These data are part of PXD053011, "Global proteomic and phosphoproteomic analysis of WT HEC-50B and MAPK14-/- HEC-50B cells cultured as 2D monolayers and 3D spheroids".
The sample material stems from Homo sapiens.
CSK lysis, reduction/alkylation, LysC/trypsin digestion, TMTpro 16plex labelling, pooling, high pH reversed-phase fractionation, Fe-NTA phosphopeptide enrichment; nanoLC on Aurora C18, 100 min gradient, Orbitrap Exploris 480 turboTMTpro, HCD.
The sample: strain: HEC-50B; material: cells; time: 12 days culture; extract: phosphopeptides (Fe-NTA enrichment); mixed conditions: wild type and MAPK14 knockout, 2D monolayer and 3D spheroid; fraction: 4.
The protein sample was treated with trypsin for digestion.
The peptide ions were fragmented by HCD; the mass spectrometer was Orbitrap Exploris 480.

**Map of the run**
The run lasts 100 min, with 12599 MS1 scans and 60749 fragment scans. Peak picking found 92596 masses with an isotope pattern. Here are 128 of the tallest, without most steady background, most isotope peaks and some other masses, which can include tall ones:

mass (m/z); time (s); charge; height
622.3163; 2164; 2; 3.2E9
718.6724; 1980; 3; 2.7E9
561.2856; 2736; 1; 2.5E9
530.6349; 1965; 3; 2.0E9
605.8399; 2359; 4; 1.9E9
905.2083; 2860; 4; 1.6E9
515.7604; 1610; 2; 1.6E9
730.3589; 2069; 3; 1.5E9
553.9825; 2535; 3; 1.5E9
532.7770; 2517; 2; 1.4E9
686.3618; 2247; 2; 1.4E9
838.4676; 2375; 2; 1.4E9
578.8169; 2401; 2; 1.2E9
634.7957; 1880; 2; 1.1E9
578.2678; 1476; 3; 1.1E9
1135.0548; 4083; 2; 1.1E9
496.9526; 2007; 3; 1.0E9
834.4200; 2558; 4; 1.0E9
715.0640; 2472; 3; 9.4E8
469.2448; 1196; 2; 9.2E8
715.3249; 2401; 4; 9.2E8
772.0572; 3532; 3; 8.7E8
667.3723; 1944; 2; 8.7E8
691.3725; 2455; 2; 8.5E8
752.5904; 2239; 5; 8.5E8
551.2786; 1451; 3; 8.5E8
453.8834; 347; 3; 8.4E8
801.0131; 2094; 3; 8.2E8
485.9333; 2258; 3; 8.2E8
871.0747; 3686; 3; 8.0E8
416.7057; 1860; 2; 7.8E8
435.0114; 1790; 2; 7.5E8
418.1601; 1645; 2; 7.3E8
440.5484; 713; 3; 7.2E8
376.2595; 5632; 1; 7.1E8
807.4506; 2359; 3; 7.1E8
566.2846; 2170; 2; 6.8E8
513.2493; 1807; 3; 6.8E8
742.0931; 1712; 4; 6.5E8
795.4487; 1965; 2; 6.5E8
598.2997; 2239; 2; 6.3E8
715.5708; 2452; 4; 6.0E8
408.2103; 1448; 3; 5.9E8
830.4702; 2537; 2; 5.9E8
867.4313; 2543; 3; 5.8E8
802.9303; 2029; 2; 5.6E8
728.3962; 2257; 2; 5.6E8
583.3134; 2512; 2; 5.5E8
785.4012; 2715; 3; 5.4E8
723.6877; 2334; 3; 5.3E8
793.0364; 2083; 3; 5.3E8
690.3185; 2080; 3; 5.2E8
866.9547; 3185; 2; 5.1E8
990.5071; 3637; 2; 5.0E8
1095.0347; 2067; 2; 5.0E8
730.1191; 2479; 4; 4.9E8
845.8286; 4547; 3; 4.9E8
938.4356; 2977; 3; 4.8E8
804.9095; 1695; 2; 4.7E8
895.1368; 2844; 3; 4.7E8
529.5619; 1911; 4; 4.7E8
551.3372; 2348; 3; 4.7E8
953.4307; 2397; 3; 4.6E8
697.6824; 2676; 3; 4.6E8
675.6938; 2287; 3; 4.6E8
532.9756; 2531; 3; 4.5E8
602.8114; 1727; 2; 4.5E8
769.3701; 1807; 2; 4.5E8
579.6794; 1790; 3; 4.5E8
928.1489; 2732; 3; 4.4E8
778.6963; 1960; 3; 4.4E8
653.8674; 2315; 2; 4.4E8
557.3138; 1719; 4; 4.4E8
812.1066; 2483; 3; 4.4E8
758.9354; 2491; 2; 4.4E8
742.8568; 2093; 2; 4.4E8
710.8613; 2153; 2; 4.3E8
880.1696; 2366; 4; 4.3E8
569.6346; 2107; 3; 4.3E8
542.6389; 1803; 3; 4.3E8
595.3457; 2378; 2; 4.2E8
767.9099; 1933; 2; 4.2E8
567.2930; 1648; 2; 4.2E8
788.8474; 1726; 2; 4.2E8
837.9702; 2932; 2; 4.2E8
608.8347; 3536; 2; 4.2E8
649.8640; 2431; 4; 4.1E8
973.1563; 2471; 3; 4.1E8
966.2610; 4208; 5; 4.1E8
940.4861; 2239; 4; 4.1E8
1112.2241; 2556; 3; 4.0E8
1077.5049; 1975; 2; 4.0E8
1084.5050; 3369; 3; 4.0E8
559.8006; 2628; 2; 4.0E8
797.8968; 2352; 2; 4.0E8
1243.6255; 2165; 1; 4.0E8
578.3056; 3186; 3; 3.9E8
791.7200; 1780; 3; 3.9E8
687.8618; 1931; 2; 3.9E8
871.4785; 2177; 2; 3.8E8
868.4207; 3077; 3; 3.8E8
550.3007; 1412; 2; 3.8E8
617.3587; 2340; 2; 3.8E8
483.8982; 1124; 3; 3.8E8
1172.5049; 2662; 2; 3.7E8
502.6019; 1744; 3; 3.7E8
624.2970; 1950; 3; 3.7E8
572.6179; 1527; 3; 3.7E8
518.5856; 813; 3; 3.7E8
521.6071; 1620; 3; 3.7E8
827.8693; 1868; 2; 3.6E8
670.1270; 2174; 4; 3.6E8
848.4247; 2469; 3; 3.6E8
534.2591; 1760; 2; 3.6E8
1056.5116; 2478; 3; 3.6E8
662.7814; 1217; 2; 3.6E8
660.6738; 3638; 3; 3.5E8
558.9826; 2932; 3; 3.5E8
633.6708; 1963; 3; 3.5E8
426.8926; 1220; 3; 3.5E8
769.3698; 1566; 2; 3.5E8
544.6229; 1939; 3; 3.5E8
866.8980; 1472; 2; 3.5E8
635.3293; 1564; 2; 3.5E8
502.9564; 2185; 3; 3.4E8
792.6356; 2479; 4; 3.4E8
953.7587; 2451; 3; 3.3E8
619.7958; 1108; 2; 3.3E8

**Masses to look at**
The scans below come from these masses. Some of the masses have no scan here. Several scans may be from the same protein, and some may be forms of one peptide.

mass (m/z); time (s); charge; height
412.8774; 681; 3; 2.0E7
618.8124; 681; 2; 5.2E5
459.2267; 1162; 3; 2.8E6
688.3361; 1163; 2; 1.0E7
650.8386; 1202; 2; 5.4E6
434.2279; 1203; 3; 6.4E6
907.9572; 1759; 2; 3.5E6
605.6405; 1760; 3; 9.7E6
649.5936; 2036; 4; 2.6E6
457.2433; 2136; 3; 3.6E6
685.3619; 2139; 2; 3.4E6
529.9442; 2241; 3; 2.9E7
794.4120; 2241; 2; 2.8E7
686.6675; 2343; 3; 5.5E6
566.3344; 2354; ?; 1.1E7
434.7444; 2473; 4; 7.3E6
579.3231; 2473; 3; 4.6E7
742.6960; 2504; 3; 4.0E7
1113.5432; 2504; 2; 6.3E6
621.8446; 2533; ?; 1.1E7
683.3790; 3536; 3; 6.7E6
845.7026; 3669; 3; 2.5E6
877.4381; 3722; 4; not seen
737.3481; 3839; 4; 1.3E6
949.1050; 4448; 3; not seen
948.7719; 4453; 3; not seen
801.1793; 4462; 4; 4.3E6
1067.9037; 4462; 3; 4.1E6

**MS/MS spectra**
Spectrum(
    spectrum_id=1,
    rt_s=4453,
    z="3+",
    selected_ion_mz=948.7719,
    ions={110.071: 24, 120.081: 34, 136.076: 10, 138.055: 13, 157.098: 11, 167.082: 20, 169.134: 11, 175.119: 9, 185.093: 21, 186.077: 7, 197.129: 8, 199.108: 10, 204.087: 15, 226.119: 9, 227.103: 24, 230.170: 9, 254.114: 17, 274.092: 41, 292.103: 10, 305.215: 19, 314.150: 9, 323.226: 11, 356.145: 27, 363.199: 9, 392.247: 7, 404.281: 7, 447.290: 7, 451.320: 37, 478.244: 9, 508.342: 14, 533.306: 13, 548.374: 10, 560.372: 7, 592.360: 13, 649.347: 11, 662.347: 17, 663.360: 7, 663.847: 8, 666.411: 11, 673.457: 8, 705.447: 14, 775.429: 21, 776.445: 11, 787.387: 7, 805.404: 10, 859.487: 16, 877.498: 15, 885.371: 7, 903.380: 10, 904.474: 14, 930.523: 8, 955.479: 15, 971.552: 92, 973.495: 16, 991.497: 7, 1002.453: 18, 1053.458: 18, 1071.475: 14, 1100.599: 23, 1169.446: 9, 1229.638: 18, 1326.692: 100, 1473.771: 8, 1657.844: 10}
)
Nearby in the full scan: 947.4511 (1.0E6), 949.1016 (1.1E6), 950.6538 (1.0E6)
Fragment annotation:
120.081	immonium F
157.098	int(SP-CO)
167.082	int(SP-H2O)
169.134	int(PV-CO)
175.119	y1
185.093	int(SP)
197.129	int(PV)
199.108	int(PE-CO)
227.103	int(PE)
305.215	tag ion
356.145	int(PEE)
363.199	y3
392.247	b1
533.306	y5
649.347	b4-H3PO4
662.347	y6
663.847	y12²⁺
775.429	y7
903.380	b6-H3PO4
971.552	y9
1002.453	b7-H3PO4
1100.599	y10
1169.446	b8-H2O
1229.638	y11
1326.692	y12
1473.771	y13
1657.844	y15
Interpretation: (tmtpro)-STS(ph)SS(ph)SVSPSFPEEPVLEAVSTR (very low); alternatively (tmtpro)-STS(ph)SSS(ph)VSPSFPEEPVLEAVSTR (very low); alternatively (tmtpro)-STSS(ph)S(ph)SVSPSFPEEPVLEAVSTR (very low); alternatively (tmtpro)-STSS(ph)SS(ph)VSPSFPEEPVLEAVSTR (very low)
These differ only in where the modification sits.

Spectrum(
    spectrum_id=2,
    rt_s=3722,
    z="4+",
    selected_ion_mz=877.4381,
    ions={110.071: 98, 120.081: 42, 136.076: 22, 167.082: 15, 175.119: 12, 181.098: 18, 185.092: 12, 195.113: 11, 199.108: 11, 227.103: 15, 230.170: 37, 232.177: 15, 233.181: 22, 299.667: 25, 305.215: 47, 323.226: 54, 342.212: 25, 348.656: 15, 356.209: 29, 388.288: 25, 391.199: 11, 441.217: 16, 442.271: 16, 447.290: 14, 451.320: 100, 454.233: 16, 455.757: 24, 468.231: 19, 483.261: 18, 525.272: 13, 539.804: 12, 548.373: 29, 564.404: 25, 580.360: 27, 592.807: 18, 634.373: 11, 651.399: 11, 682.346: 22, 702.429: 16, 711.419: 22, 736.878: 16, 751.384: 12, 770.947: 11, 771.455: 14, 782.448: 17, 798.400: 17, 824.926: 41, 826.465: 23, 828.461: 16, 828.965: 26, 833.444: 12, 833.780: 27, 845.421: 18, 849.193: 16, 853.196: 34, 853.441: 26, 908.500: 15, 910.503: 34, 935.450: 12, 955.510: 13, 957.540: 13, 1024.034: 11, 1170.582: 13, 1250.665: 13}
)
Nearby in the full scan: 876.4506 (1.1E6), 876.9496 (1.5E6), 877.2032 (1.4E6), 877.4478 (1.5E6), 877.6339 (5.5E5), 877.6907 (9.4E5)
Fragment annotation:
110.071	immonium H
120.081	immonium F
136.076	immonium Y
305.215	tag ion
442.271	y4²⁺
451.320	y1
468.231	b5²⁺
580.360	y2
682.346	b9²⁺
798.400	b4
824.926	y11-H3PO4²⁺
935.450	b5
Interpretation: (tmtpro)-DQYSHLLSDHFLPYQGHNS(ph)FREK(tmtpro) (medium); alternatively (tmtpro)-DQYSHLLSDHFLPY(ph)QGHNSFREK(tmtpro) (very low)
These differ only in where the modification sits.

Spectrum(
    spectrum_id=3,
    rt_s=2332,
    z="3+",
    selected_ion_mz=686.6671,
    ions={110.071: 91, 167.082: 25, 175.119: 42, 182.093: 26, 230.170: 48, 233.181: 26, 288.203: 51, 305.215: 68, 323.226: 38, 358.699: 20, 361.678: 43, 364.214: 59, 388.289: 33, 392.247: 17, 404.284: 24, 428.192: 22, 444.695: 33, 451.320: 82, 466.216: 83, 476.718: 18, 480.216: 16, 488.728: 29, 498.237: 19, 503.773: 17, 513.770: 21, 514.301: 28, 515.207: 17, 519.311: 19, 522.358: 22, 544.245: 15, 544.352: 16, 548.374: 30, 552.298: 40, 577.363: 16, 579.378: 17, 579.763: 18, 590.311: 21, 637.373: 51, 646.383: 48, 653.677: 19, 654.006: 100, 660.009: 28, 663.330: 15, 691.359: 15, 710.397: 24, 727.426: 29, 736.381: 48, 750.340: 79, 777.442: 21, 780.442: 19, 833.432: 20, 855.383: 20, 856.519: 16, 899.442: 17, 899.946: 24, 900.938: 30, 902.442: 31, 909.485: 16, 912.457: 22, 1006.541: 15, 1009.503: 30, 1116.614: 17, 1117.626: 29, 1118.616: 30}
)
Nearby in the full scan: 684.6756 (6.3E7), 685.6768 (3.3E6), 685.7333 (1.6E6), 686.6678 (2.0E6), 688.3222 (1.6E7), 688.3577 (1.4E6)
Fragment annotation:
175.119	y1
288.203	y2
305.215	tag ion
364.214	y6²⁺
513.770	y9²⁺
514.301	y4
654.006	parent-H3PO4³⁺
663.330	b4-H3PO4
710.397	y6-NH3
727.426	y6
736.381	y14²⁺
833.432	b6-H3PO4
912.457	y8-NH3
1009.503	y9-NH3
Interpretation: (tmtpro)-S(ph)DSSLGTPSDGRPELR (low); alternatively (tmtpro)-SDS(ph)SLGTPSDGRPELR (very low); alternatively (tmtpro)-SDSS(ph)LGTPSDGRPELR (very low)
These differ only in where the modification sits.

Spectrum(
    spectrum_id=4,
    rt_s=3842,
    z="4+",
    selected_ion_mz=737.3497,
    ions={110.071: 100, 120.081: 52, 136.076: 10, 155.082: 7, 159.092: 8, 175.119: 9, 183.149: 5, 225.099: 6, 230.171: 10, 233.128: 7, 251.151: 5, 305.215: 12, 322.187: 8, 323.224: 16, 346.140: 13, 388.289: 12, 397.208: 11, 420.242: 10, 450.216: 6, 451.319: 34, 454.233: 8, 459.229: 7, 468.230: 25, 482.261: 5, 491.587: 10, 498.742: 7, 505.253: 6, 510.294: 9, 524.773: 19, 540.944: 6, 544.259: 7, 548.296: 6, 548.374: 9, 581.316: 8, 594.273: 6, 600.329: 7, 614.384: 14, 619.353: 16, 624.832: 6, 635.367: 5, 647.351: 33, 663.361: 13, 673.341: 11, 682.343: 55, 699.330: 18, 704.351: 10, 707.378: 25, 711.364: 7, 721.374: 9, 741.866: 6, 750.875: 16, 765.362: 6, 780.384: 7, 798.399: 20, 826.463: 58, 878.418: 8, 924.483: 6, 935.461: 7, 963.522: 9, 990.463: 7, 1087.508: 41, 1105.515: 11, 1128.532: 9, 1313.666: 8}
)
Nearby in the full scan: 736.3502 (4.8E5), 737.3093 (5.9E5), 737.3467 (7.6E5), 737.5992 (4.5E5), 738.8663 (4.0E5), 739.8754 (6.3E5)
Fragment annotation:
110.071	immonium H
120.081	immonium F
136.076	immonium Y
175.119	y1
225.099	int(SH)
251.151	int(HL)
305.215	tag ion
322.187	y2
420.242	b1
459.229	b5-H2O²⁺
468.230	b5²⁺
505.253	y4-H3PO4
524.773	b6²⁺
544.259	y9-H3PO4²⁺
548.296	b2
581.316	b7²⁺
624.832	b8²⁺
673.341	b9-H2O²⁺
682.343	b9²⁺
699.330	y6-H3PO4
711.364	b3
741.866	b10-H2O²⁺
750.875	b10²⁺
780.384	b4-H2O
798.399	b4
935.461	b5
990.463	y8-H3PO4
1087.508	y9-H3PO4
Interpretation: (tmtpro)-DQYSHLLSDHFLPYQGHNS(ph)FR with an M+1 precursor (high)

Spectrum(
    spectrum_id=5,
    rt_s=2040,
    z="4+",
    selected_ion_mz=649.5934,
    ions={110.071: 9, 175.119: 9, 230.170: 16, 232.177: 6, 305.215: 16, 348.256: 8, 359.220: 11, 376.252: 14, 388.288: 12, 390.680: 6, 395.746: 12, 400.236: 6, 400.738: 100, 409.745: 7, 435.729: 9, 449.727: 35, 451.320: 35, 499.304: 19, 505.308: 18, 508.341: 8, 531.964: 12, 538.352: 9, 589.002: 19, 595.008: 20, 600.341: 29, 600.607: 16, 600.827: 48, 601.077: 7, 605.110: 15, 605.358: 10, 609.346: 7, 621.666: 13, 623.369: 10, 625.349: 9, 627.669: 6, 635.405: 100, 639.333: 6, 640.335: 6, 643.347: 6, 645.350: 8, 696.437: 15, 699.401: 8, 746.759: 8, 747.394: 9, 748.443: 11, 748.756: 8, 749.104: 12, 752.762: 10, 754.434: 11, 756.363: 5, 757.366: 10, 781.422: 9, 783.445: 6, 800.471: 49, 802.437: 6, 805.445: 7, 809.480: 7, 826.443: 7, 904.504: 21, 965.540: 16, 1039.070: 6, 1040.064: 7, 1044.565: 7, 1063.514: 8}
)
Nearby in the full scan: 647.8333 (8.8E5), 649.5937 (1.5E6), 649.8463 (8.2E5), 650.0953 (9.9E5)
Fragment annotation:
305.215	tag ion
348.256	a1
359.220	b4²⁺
376.252	b1
400.738	b5-H3PO4²⁺
449.727	b5²⁺
451.320	y1
538.352	y2
635.405	y3
800.471	b5-H3PO4
904.504	y6
Interpretation: (tmtpro)-AANRT(ph)PPK(tmtpro)S(ph)PGDPSK(tmtpro) (high)

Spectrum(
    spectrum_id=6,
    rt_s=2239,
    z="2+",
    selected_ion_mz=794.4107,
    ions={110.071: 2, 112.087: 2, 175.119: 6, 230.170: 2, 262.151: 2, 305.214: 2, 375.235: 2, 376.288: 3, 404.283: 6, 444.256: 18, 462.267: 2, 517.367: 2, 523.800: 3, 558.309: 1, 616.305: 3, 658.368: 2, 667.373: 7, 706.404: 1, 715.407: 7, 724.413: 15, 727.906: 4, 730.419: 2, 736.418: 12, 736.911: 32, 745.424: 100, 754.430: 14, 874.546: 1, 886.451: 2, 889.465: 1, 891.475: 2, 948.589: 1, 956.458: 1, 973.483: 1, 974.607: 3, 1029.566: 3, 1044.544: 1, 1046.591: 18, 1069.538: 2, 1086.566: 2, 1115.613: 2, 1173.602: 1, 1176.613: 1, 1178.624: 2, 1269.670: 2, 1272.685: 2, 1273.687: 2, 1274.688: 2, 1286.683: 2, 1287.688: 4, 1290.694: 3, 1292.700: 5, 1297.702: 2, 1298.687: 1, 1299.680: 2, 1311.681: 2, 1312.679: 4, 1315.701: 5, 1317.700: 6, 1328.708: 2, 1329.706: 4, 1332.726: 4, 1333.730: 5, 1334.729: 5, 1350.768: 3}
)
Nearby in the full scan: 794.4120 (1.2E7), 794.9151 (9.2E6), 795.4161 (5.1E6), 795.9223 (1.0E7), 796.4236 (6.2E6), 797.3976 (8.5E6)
Fragment annotation:
112.087	immonium R-NH3
175.119	y1
262.151	y2
305.214	tag ion
375.235	y3
376.288	a1
404.283	b1
444.256	y4-H3PO4
517.367	b2
523.800	b7²⁺
558.309	b8-H3PO4²⁺
616.305	y6-H3PO4
658.368	b10-H3PO4²⁺
745.424	parent-H3PO4²⁺
874.546	b5
886.451	y8-H3PO4
973.483	y9-H3PO4
1029.566	b7-NH3
1046.591	b7
1086.566	y10-H3PO4
1115.613	b8-H3PO4
Interpretation: (tmtpro)-VLSNRGDS(ph)LSR (high)

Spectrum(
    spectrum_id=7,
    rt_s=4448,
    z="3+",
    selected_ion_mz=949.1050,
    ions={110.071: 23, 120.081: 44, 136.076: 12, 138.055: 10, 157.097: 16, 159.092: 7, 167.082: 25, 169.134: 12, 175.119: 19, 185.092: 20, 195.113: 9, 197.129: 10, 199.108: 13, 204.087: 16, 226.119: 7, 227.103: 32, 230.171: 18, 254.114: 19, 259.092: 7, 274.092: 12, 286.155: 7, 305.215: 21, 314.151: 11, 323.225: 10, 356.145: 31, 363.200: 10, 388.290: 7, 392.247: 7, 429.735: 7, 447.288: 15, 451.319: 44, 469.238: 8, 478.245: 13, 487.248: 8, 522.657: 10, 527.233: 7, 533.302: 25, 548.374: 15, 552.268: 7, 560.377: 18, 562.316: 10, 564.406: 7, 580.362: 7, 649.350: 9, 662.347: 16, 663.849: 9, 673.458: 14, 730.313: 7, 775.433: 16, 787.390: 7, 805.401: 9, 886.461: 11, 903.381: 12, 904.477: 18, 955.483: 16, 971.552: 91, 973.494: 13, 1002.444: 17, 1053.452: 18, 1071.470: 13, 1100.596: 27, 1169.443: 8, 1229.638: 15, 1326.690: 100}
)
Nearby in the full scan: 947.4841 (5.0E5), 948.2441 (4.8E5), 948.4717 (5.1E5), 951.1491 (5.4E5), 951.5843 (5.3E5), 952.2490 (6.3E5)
Fragment annotation:
120.081	immonium F
157.097	int(SP-CO)
167.082	int(SP-H2O)
169.134	int(PV-CO)
175.119	y1
185.092	int(SP)
197.129	int(PV)
199.108	int(PE-CO)
227.103	int(PE)
259.092	int(EE)
305.215	tag ion
356.145	int(PEE)
363.200	y3
392.247	b1
533.302	y5
552.268	int(PEEPV)
562.316	b3-H3PO4
649.350	b4-H3PO4
662.347	y6
663.849	y12²⁺
775.433	y7
903.381	b6-H3PO4
971.552	y9
1002.444	b7-H3PO4
1100.596	y10
1169.443	b8-H2O
1229.638	y11
1326.690	y12
Interpretation: (tmtpro)-STS(ph)SS(ph)SVSPSFPEEPVLEAVSTR with an M+1 precursor (very low); alternatively (tmtpro)-STS(ph)SSS(ph)VSPSFPEEPVLEAVSTR with an M+1 precursor (very low); alternatively (tmtpro)-ST(ph)SSS(ph)SVSPSFPEEPVLEAVSTR with an M+1 precursor (very low); alternatively (tmtpro)-STSS(ph)S(ph)SVSPSFPEEPVLEAVSTR with an M+1 precursor (very low)
These differ only in where the modification sits.

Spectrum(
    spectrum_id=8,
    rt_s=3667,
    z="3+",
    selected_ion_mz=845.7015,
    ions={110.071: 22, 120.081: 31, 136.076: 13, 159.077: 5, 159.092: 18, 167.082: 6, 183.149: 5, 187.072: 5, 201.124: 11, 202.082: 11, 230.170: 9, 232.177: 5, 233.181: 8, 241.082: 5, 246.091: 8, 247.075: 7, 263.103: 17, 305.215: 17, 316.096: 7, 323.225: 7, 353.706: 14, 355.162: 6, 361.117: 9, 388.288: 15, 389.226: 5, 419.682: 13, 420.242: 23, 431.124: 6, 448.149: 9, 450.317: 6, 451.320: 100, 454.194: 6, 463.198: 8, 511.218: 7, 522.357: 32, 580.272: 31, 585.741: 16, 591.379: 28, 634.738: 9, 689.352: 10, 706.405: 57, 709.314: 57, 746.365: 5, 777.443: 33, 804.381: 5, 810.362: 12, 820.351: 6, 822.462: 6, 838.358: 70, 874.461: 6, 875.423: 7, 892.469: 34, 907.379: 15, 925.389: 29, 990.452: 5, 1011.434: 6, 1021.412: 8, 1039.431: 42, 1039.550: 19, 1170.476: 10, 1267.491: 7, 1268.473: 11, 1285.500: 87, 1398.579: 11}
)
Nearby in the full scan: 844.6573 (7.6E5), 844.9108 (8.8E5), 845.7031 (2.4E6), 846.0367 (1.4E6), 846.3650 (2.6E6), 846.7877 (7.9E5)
Fragment annotation:
120.081	immonium F
159.077	int(DA-CO)
187.072	int(DA)
202.082	int(SN)
246.091	int(NM)
247.075	int(MD)
263.103	int(FD)
305.215	tag ion
353.706	y4-H3PO4²⁺
361.117	int(NMD)
389.226	y5-H3PO4²⁺
420.242	b1
448.149	int(SNMD)
451.320	y1
522.357	y2
580.272	b2
591.379	y3-H3PO4
689.352	y3
706.405	y4-H3PO4
709.314	b3
777.443	y5-H3PO4
804.381	y4
810.362	a4
820.351	b4-H2O
838.358	b4
875.423	y5
892.469	y6-H3PO4
907.379	b5-H2O
925.389	b5
990.452	y6
1011.434	a6
1021.412	b6-H2O
1039.431	b6
1170.476	b7
1267.491	b8-H2O
1268.473	b8-NH3
1285.500	b8
1398.579	b9
Interpretation: (tmtpro)-DC(cam)EESNMDIFDADS(ph)AK(tmtpro) (high)

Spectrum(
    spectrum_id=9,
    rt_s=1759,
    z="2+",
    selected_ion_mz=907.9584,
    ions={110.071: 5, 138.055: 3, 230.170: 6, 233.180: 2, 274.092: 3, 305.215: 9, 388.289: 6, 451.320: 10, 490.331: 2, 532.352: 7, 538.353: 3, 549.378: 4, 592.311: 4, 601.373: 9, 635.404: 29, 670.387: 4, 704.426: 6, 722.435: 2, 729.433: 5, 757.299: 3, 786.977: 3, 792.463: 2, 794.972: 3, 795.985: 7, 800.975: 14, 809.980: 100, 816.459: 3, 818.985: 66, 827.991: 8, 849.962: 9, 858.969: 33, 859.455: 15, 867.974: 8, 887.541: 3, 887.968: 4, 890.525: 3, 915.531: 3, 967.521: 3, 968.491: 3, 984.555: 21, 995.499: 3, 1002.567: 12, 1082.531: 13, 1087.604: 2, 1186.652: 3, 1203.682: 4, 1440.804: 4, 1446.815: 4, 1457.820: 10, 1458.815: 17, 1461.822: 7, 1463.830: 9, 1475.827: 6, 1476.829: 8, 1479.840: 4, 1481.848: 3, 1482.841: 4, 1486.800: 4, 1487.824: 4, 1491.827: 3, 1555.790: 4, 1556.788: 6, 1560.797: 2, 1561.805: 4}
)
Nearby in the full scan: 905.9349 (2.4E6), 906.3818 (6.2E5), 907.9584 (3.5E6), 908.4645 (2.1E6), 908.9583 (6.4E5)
Fragment annotation:
305.215	tag ion
451.320	y1
532.352	b2
538.353	y2
601.373	b3-H3PO4
635.404	y3
704.426	y4-H3PO4
729.433	b4-H3PO4
816.459	b5-H3PO4
858.969	parent-H3PO4²⁺
890.525	y6-H3PO4
915.531	b6-H3PO4
995.499	b6-H2O
1082.531	b7-H3PO4
Interpretation: (tmtpro)-ARS(ph)QSVS(ph)PSK(tmtpro) (high)

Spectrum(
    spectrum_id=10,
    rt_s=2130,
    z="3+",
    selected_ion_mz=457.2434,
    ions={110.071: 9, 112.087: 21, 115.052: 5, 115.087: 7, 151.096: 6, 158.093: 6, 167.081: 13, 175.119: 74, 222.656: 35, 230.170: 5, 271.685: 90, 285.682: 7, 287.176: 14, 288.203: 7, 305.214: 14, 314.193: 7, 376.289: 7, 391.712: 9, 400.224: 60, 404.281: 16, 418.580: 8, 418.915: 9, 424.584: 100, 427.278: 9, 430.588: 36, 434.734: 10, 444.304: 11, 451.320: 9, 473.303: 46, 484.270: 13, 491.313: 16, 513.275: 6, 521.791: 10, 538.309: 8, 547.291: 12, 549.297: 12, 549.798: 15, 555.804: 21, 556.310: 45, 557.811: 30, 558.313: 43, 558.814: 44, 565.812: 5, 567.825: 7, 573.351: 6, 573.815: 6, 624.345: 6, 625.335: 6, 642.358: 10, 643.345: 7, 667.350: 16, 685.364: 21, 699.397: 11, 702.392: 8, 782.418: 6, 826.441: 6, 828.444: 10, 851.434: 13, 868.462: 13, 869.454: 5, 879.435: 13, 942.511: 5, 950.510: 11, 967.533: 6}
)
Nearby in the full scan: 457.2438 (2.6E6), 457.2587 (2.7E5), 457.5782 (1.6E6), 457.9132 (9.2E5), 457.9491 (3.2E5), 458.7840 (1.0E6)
Fragment annotation:
112.087	immonium R-NH3
158.093	y1-NH3
175.119	y1
222.656	y3²⁺
287.176	y4²⁺
305.214	tag ion
314.193	y2-NH3
376.289	a1
391.712	y6-NH3²⁺
400.224	y6²⁺
404.281	b1
424.584	parent-H3PO4³⁺
427.278	y3-NH3
434.734	y7-H3PO4²⁺
444.304	y3
473.303	b2-H3PO4
573.351	y4
685.364	y5-NH3
699.397	b4-H3PO4
702.392	y5
782.418	y6-NH3
828.444	b5-H3PO4
868.462	y7-H3PO4
Interpretation: (tmtpro)-VS(ph)PEEIRR (high)

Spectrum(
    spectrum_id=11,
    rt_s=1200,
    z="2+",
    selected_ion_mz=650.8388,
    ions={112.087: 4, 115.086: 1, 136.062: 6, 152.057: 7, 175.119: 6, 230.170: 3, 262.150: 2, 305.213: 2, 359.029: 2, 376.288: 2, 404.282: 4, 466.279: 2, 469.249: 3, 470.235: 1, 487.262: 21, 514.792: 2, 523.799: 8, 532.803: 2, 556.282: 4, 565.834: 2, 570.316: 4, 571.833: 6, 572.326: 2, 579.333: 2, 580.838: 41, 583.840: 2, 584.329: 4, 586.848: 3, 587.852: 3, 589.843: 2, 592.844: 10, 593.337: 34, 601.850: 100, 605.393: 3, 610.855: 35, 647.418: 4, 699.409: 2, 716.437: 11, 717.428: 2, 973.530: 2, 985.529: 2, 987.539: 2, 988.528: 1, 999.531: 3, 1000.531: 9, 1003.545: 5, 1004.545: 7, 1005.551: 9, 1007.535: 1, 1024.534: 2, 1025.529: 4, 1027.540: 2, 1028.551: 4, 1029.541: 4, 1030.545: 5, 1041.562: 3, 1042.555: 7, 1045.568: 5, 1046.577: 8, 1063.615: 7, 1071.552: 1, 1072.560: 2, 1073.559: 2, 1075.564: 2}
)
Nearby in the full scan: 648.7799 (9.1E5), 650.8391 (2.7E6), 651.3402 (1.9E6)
Fragment annotation:
112.087	immonium R-NH3
175.119	y1
262.150	y2
305.213	tag ion
376.288	a1
404.282	b1
469.249	y5-H2O
470.235	y5-NH3
487.262	y5
514.792	b8-H3PO4²⁺
556.282	y6-H3PO4
601.850	parent-H3PO4²⁺
647.418	b3
716.437	b4-H3PO4
Interpretation: (tmtpro)-VSRS(ph)PGASR (high)

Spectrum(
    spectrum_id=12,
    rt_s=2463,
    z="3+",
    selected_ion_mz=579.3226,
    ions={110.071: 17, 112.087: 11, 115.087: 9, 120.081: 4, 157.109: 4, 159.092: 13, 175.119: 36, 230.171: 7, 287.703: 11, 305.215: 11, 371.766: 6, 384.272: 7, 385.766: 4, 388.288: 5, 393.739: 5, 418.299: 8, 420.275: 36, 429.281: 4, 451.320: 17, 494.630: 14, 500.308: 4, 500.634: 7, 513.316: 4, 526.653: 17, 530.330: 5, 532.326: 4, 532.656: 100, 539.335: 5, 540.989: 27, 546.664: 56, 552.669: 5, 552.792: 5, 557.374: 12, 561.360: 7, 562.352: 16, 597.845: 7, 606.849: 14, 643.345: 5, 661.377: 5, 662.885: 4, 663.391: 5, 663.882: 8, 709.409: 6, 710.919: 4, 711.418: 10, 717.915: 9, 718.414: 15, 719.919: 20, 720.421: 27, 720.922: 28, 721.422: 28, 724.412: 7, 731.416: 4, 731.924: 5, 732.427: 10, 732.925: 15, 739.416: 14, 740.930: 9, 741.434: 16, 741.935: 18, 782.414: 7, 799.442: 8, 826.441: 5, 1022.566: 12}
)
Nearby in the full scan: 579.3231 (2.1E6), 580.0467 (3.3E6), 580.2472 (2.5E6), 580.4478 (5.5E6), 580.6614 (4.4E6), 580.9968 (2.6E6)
Fragment annotation:
112.087	immonium R-NH3
157.109	y1-H2O
175.119	y1
287.703	b2²⁺
305.215	tag ion
385.766	b4²⁺
418.299	b1
420.275	b5-H3PO4²⁺
546.664	parent-H3PO4³⁺
557.374	b2-NH3
597.845	b8-H3PO4²⁺
782.414	y6-NH3
799.442	y6
Interpretation: (tmtpro)-LRPVS(ph)PEEIRR (high)

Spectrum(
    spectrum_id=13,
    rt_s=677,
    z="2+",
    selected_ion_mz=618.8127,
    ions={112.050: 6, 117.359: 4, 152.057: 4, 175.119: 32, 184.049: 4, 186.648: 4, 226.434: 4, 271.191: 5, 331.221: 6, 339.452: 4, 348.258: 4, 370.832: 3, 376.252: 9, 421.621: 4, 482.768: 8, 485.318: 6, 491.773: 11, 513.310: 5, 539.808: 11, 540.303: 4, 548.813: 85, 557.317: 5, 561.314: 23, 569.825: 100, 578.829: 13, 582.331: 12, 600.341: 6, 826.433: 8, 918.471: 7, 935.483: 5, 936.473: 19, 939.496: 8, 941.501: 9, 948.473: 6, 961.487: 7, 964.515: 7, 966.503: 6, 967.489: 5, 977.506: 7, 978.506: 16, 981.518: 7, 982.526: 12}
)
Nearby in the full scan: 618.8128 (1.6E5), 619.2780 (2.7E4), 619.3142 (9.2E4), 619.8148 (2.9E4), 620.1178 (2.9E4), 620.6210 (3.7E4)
Fragment annotation:
175.119	y1
331.221	y2
348.258	a1
376.252	b1
482.768	b6-H3PO4²⁺
485.318	a2
513.310	b2
557.317	y4
569.825	parent-H3PO4²⁺
582.331	b3-H3PO4
Interpretation: (tmtpro)-AHS(ph)PERR (high)

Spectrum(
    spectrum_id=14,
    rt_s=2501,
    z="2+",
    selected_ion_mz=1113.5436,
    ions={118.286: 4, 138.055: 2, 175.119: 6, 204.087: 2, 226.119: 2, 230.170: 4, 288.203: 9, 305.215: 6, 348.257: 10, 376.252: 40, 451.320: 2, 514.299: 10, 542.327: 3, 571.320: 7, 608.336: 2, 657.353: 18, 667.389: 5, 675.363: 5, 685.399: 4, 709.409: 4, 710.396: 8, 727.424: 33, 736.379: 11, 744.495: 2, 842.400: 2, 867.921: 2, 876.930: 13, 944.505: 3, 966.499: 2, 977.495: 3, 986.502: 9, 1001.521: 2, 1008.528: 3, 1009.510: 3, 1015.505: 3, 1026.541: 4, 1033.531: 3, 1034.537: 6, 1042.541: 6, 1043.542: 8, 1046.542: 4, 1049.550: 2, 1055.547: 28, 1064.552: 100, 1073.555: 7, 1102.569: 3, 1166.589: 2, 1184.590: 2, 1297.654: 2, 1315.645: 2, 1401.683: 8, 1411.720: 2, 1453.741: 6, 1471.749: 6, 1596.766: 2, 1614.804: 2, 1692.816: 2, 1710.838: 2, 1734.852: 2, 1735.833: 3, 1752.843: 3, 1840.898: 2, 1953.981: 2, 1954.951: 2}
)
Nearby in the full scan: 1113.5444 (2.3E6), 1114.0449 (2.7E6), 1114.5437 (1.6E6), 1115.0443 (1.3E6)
Fragment annotation:
175.119	y1
288.203	y2
305.215	tag ion
348.257	a1
376.252	b1
514.299	y4
542.327	b3-H3PO4
657.353	b4-H3PO4
709.409	y6-H2O
710.396	y6-NH3
727.424	y6
736.379	y14²⁺
876.930	y17-H3PO4²⁺
944.505	b7-H3PO4
977.495	b17-H3PO4²⁺
1001.521	b8-H3PO4
1008.528	y9-H2O
1009.510	y9-NH3
1026.541	y9
1064.552	parent-H3PO4²⁺
1102.569	b9-H3PO4
1166.589	y11-H2O
1401.683	b12-H3PO4
1453.741	y14-H2O
1471.749	y14
1614.804	b14-H3PO4
1752.843	y17-H3PO4
1840.898	b16-H3PO4
1953.981	b17-H3PO4
Interpretation: (tmtpro)-APS(ph)DSSLGTPSDGRPELR (fairly high); alternatively (tmtpro)-APSDS(ph)SLGTPSDGRPELR (very low)
These differ only in where the modification sits.

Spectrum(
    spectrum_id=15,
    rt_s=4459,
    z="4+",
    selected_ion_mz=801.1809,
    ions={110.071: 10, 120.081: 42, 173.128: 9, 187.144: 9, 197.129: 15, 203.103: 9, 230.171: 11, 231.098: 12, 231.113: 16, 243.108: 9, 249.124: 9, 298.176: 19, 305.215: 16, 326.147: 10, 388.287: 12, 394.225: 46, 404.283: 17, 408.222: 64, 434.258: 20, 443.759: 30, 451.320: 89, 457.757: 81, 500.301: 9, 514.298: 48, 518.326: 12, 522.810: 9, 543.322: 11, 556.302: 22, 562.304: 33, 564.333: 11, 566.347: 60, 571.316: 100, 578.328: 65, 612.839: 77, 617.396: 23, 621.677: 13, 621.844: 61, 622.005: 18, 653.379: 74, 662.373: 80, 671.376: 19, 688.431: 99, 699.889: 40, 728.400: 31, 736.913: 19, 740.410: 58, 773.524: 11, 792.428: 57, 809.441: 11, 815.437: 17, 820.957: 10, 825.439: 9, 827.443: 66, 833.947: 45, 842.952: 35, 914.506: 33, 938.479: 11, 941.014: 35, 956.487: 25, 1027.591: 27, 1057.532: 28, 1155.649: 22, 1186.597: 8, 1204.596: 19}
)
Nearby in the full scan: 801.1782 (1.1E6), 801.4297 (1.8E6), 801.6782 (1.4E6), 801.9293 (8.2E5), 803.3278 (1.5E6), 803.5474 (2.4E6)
Fragment annotation:
110.071	immonium H
120.081	immonium F
203.103	int(TE-CO)
231.098	int(TE)
231.113	int(FT-H2O)
243.108	int(GGQ)
249.124	int(FT)
305.215	tag ion
408.222	b4²⁺
434.258	b1
451.320	y1
457.757	b5²⁺
514.298	b6²⁺
543.322	a2
566.347	y2
571.316	b2
578.328	b7²⁺
612.839	b8-H2O²⁺
621.844	b8²⁺
653.379	y3
662.373	b9-H2O²⁺
671.376	b9²⁺
699.889	b10²⁺
728.400	b11²⁺
740.410	y4
792.428	b12²⁺
815.437	b4
827.443	y5
833.947	b13-H2O²⁺
842.952	b13²⁺
914.506	b5
938.479	y6-H2O
941.014	b15-H2O²⁺
956.487	y6
1027.591	b6
1057.532	y7
1155.649	b7
1186.597	y8-H2O
1204.596	y8
Interpretation: (tmtpro)-EHPFVLQSVGGQTLTVFTESSSDK(tmtpro) (high)

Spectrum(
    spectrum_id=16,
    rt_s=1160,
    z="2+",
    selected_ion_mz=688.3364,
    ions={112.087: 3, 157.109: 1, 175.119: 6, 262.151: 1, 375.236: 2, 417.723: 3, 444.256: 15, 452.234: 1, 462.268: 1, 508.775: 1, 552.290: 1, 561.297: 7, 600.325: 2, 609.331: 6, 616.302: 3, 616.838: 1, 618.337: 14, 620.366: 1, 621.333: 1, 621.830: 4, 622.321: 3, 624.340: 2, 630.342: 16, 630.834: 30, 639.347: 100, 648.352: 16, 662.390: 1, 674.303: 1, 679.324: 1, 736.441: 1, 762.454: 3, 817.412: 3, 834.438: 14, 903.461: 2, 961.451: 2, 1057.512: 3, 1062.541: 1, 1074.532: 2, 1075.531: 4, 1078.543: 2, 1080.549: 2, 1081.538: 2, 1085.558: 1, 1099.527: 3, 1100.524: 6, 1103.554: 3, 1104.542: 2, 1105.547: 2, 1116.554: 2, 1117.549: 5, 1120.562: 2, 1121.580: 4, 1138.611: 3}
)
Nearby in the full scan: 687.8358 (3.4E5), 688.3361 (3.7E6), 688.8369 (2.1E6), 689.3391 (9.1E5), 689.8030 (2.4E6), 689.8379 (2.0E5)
Against scan 6, the neutral mass is about 212.15 Da lighter. Recurring here: that scan's y1, y2 and y3. Moved by the same mass, divided by the ion's charge: scan 6's b5 to 662.390 (b3 here), b7 to 834.438 (b5 here), b7²⁺ to 417.723 (b5²⁺ here).
Fragment annotation:
112.087	immonium R-NH3
157.109	y1-H2O
175.119	y1
262.151	y2
375.236	y3
417.723	b5²⁺
444.256	y4-H3PO4
452.234	b6-H3PO4²⁺
508.775	b7-H3PO4²⁺
552.290	b8-H3PO4²⁺
616.302	y6-H3PO4
639.347	parent-H3PO4²⁺
662.390	b3
679.324	parent-H2O²⁺
817.412	b5-NH3
834.438	b5
903.461	b6-H3PO4
Interpretation: (tmtpro)-SNRGDS(ph)LSR (high)

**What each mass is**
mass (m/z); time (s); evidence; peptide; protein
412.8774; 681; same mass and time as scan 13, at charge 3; (tmtpro)-AHS(ph)PERR; SFSWAP (or a close relative)
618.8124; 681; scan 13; (tmtpro)-AHS(ph)PERR; SFSWAP (or a close relative)
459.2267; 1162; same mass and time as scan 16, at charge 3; (tmtpro)-SNRGDS(ph)LSR; TRIP10
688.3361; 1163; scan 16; (tmtpro)-SNRGDS(ph)LSR; TRIP10
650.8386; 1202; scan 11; (tmtpro)-VSRS(ph)PGASR; SFSWAP
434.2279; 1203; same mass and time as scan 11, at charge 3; (tmtpro)-VSRS(ph)PGASR; SFSWAP
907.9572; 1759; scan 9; (tmtpro)-ARS(ph)QSVS(ph)PSK(tmtpro); SFSWAP
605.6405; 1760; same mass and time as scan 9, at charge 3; (tmtpro)-ARS(ph)QSVS(ph)PSK(tmtpro); SFSWAP
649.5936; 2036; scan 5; (tmtpro)-AANRT(ph)PPK(tmtpro)S(ph)PGDPSK(tmtpro); TPPP
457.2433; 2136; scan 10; (tmtpro)-VS(ph)PEEIRR; SPIRE1
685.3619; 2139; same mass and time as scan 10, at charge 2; (tmtpro)-VS(ph)PEEIRR; SPIRE1
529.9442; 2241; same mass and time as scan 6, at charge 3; (tmtpro)-VLSNRGDS(ph)LSR; TRIP10
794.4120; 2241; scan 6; (tmtpro)-VLSNRGDS(ph)LSR; TRIP10
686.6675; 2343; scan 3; (tmtpro)-S(ph)DSSLGTPSDGRPELR (site uncertain); TRIP10
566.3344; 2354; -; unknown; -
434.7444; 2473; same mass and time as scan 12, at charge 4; (tmtpro)-LRPVS(ph)PEEIRR; SPIRE1
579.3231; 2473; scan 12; (tmtpro)-LRPVS(ph)PEEIRR; SPIRE1
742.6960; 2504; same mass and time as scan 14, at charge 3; (tmtpro)-APS(ph)DSSLGTPSDGRPELR (site uncertain); TRIP10
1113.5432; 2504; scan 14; (tmtpro)-APS(ph)DSSLGTPSDGRPELR (site uncertain); TRIP10
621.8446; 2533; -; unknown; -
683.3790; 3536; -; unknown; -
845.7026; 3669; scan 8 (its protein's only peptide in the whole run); (tmtpro)-DC(cam)EESNMDIFDADS(ph)AK(tmtpro); NFAT5 (rests on one peptide)
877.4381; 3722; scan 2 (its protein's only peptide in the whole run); (tmtpro)-DQYSHLLSDHFLPYQGHNS(ph)FREK(tmtpro) (site uncertain); TRMT11 (rests on one peptide)
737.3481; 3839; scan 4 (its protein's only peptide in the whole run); (tmtpro)-DQYSHLLSDHFLPYQGHNS(ph)FR with an M+1 precursor; TRMT11 (rests on one peptide)
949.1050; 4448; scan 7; (tmtpro)-STS(ph)SS(ph)SVSPSFPEEPVLEAVSTR with an M+1 precursor (only a guess); SPIRE1, if the peptide is right
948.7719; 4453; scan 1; (tmtpro)-STS(ph)SS(ph)SVSPSFPEEPVLEAVSTR (only a guess); SPIRE1, if the peptide is right
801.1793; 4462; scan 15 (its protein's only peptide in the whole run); (tmtpro)-EHPFVLQSVGGQTLTVFTESSSDK(tmtpro); GTF2F2 (rests on one peptide)
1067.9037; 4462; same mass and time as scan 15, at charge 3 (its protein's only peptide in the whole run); (tmtpro)-EHPFVLQSVGGQTLTVFTESSSDK(tmtpro); GTF2F2 (rests on one peptide)

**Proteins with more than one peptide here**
- Scans 2 and 4: 2 peptides of tRNA (guanine(10)-N(2))-methyltransferase TRMT11 (TRMT11, Q7Z4G4). These scans cover residues 423-445 of its 463 residues.
- Scans 3, 6, 14 and 16: 4 peptides of Cdc42-interacting protein 4 (TRIP10, Q15642). These scans cover residues 294-311 and 475-485 of its 601 residues.
- Scans 9, 11 and 13: 3 peptides of Splicing factor, suppressor of white-apricot homolog (SFSWAP, Q12872). These scans cover residues 813-819, 831-839 and 864-873 of its 951 residues. 1 of the peptides could also come from a close relative.
- Scans 10 and 12: 2 peptides of Protein spire homolog 1 (SPIRE1, Q08AE8). These scans cover residues 383-393 of its 756 residues. Scans 1 and 7 may belong here too.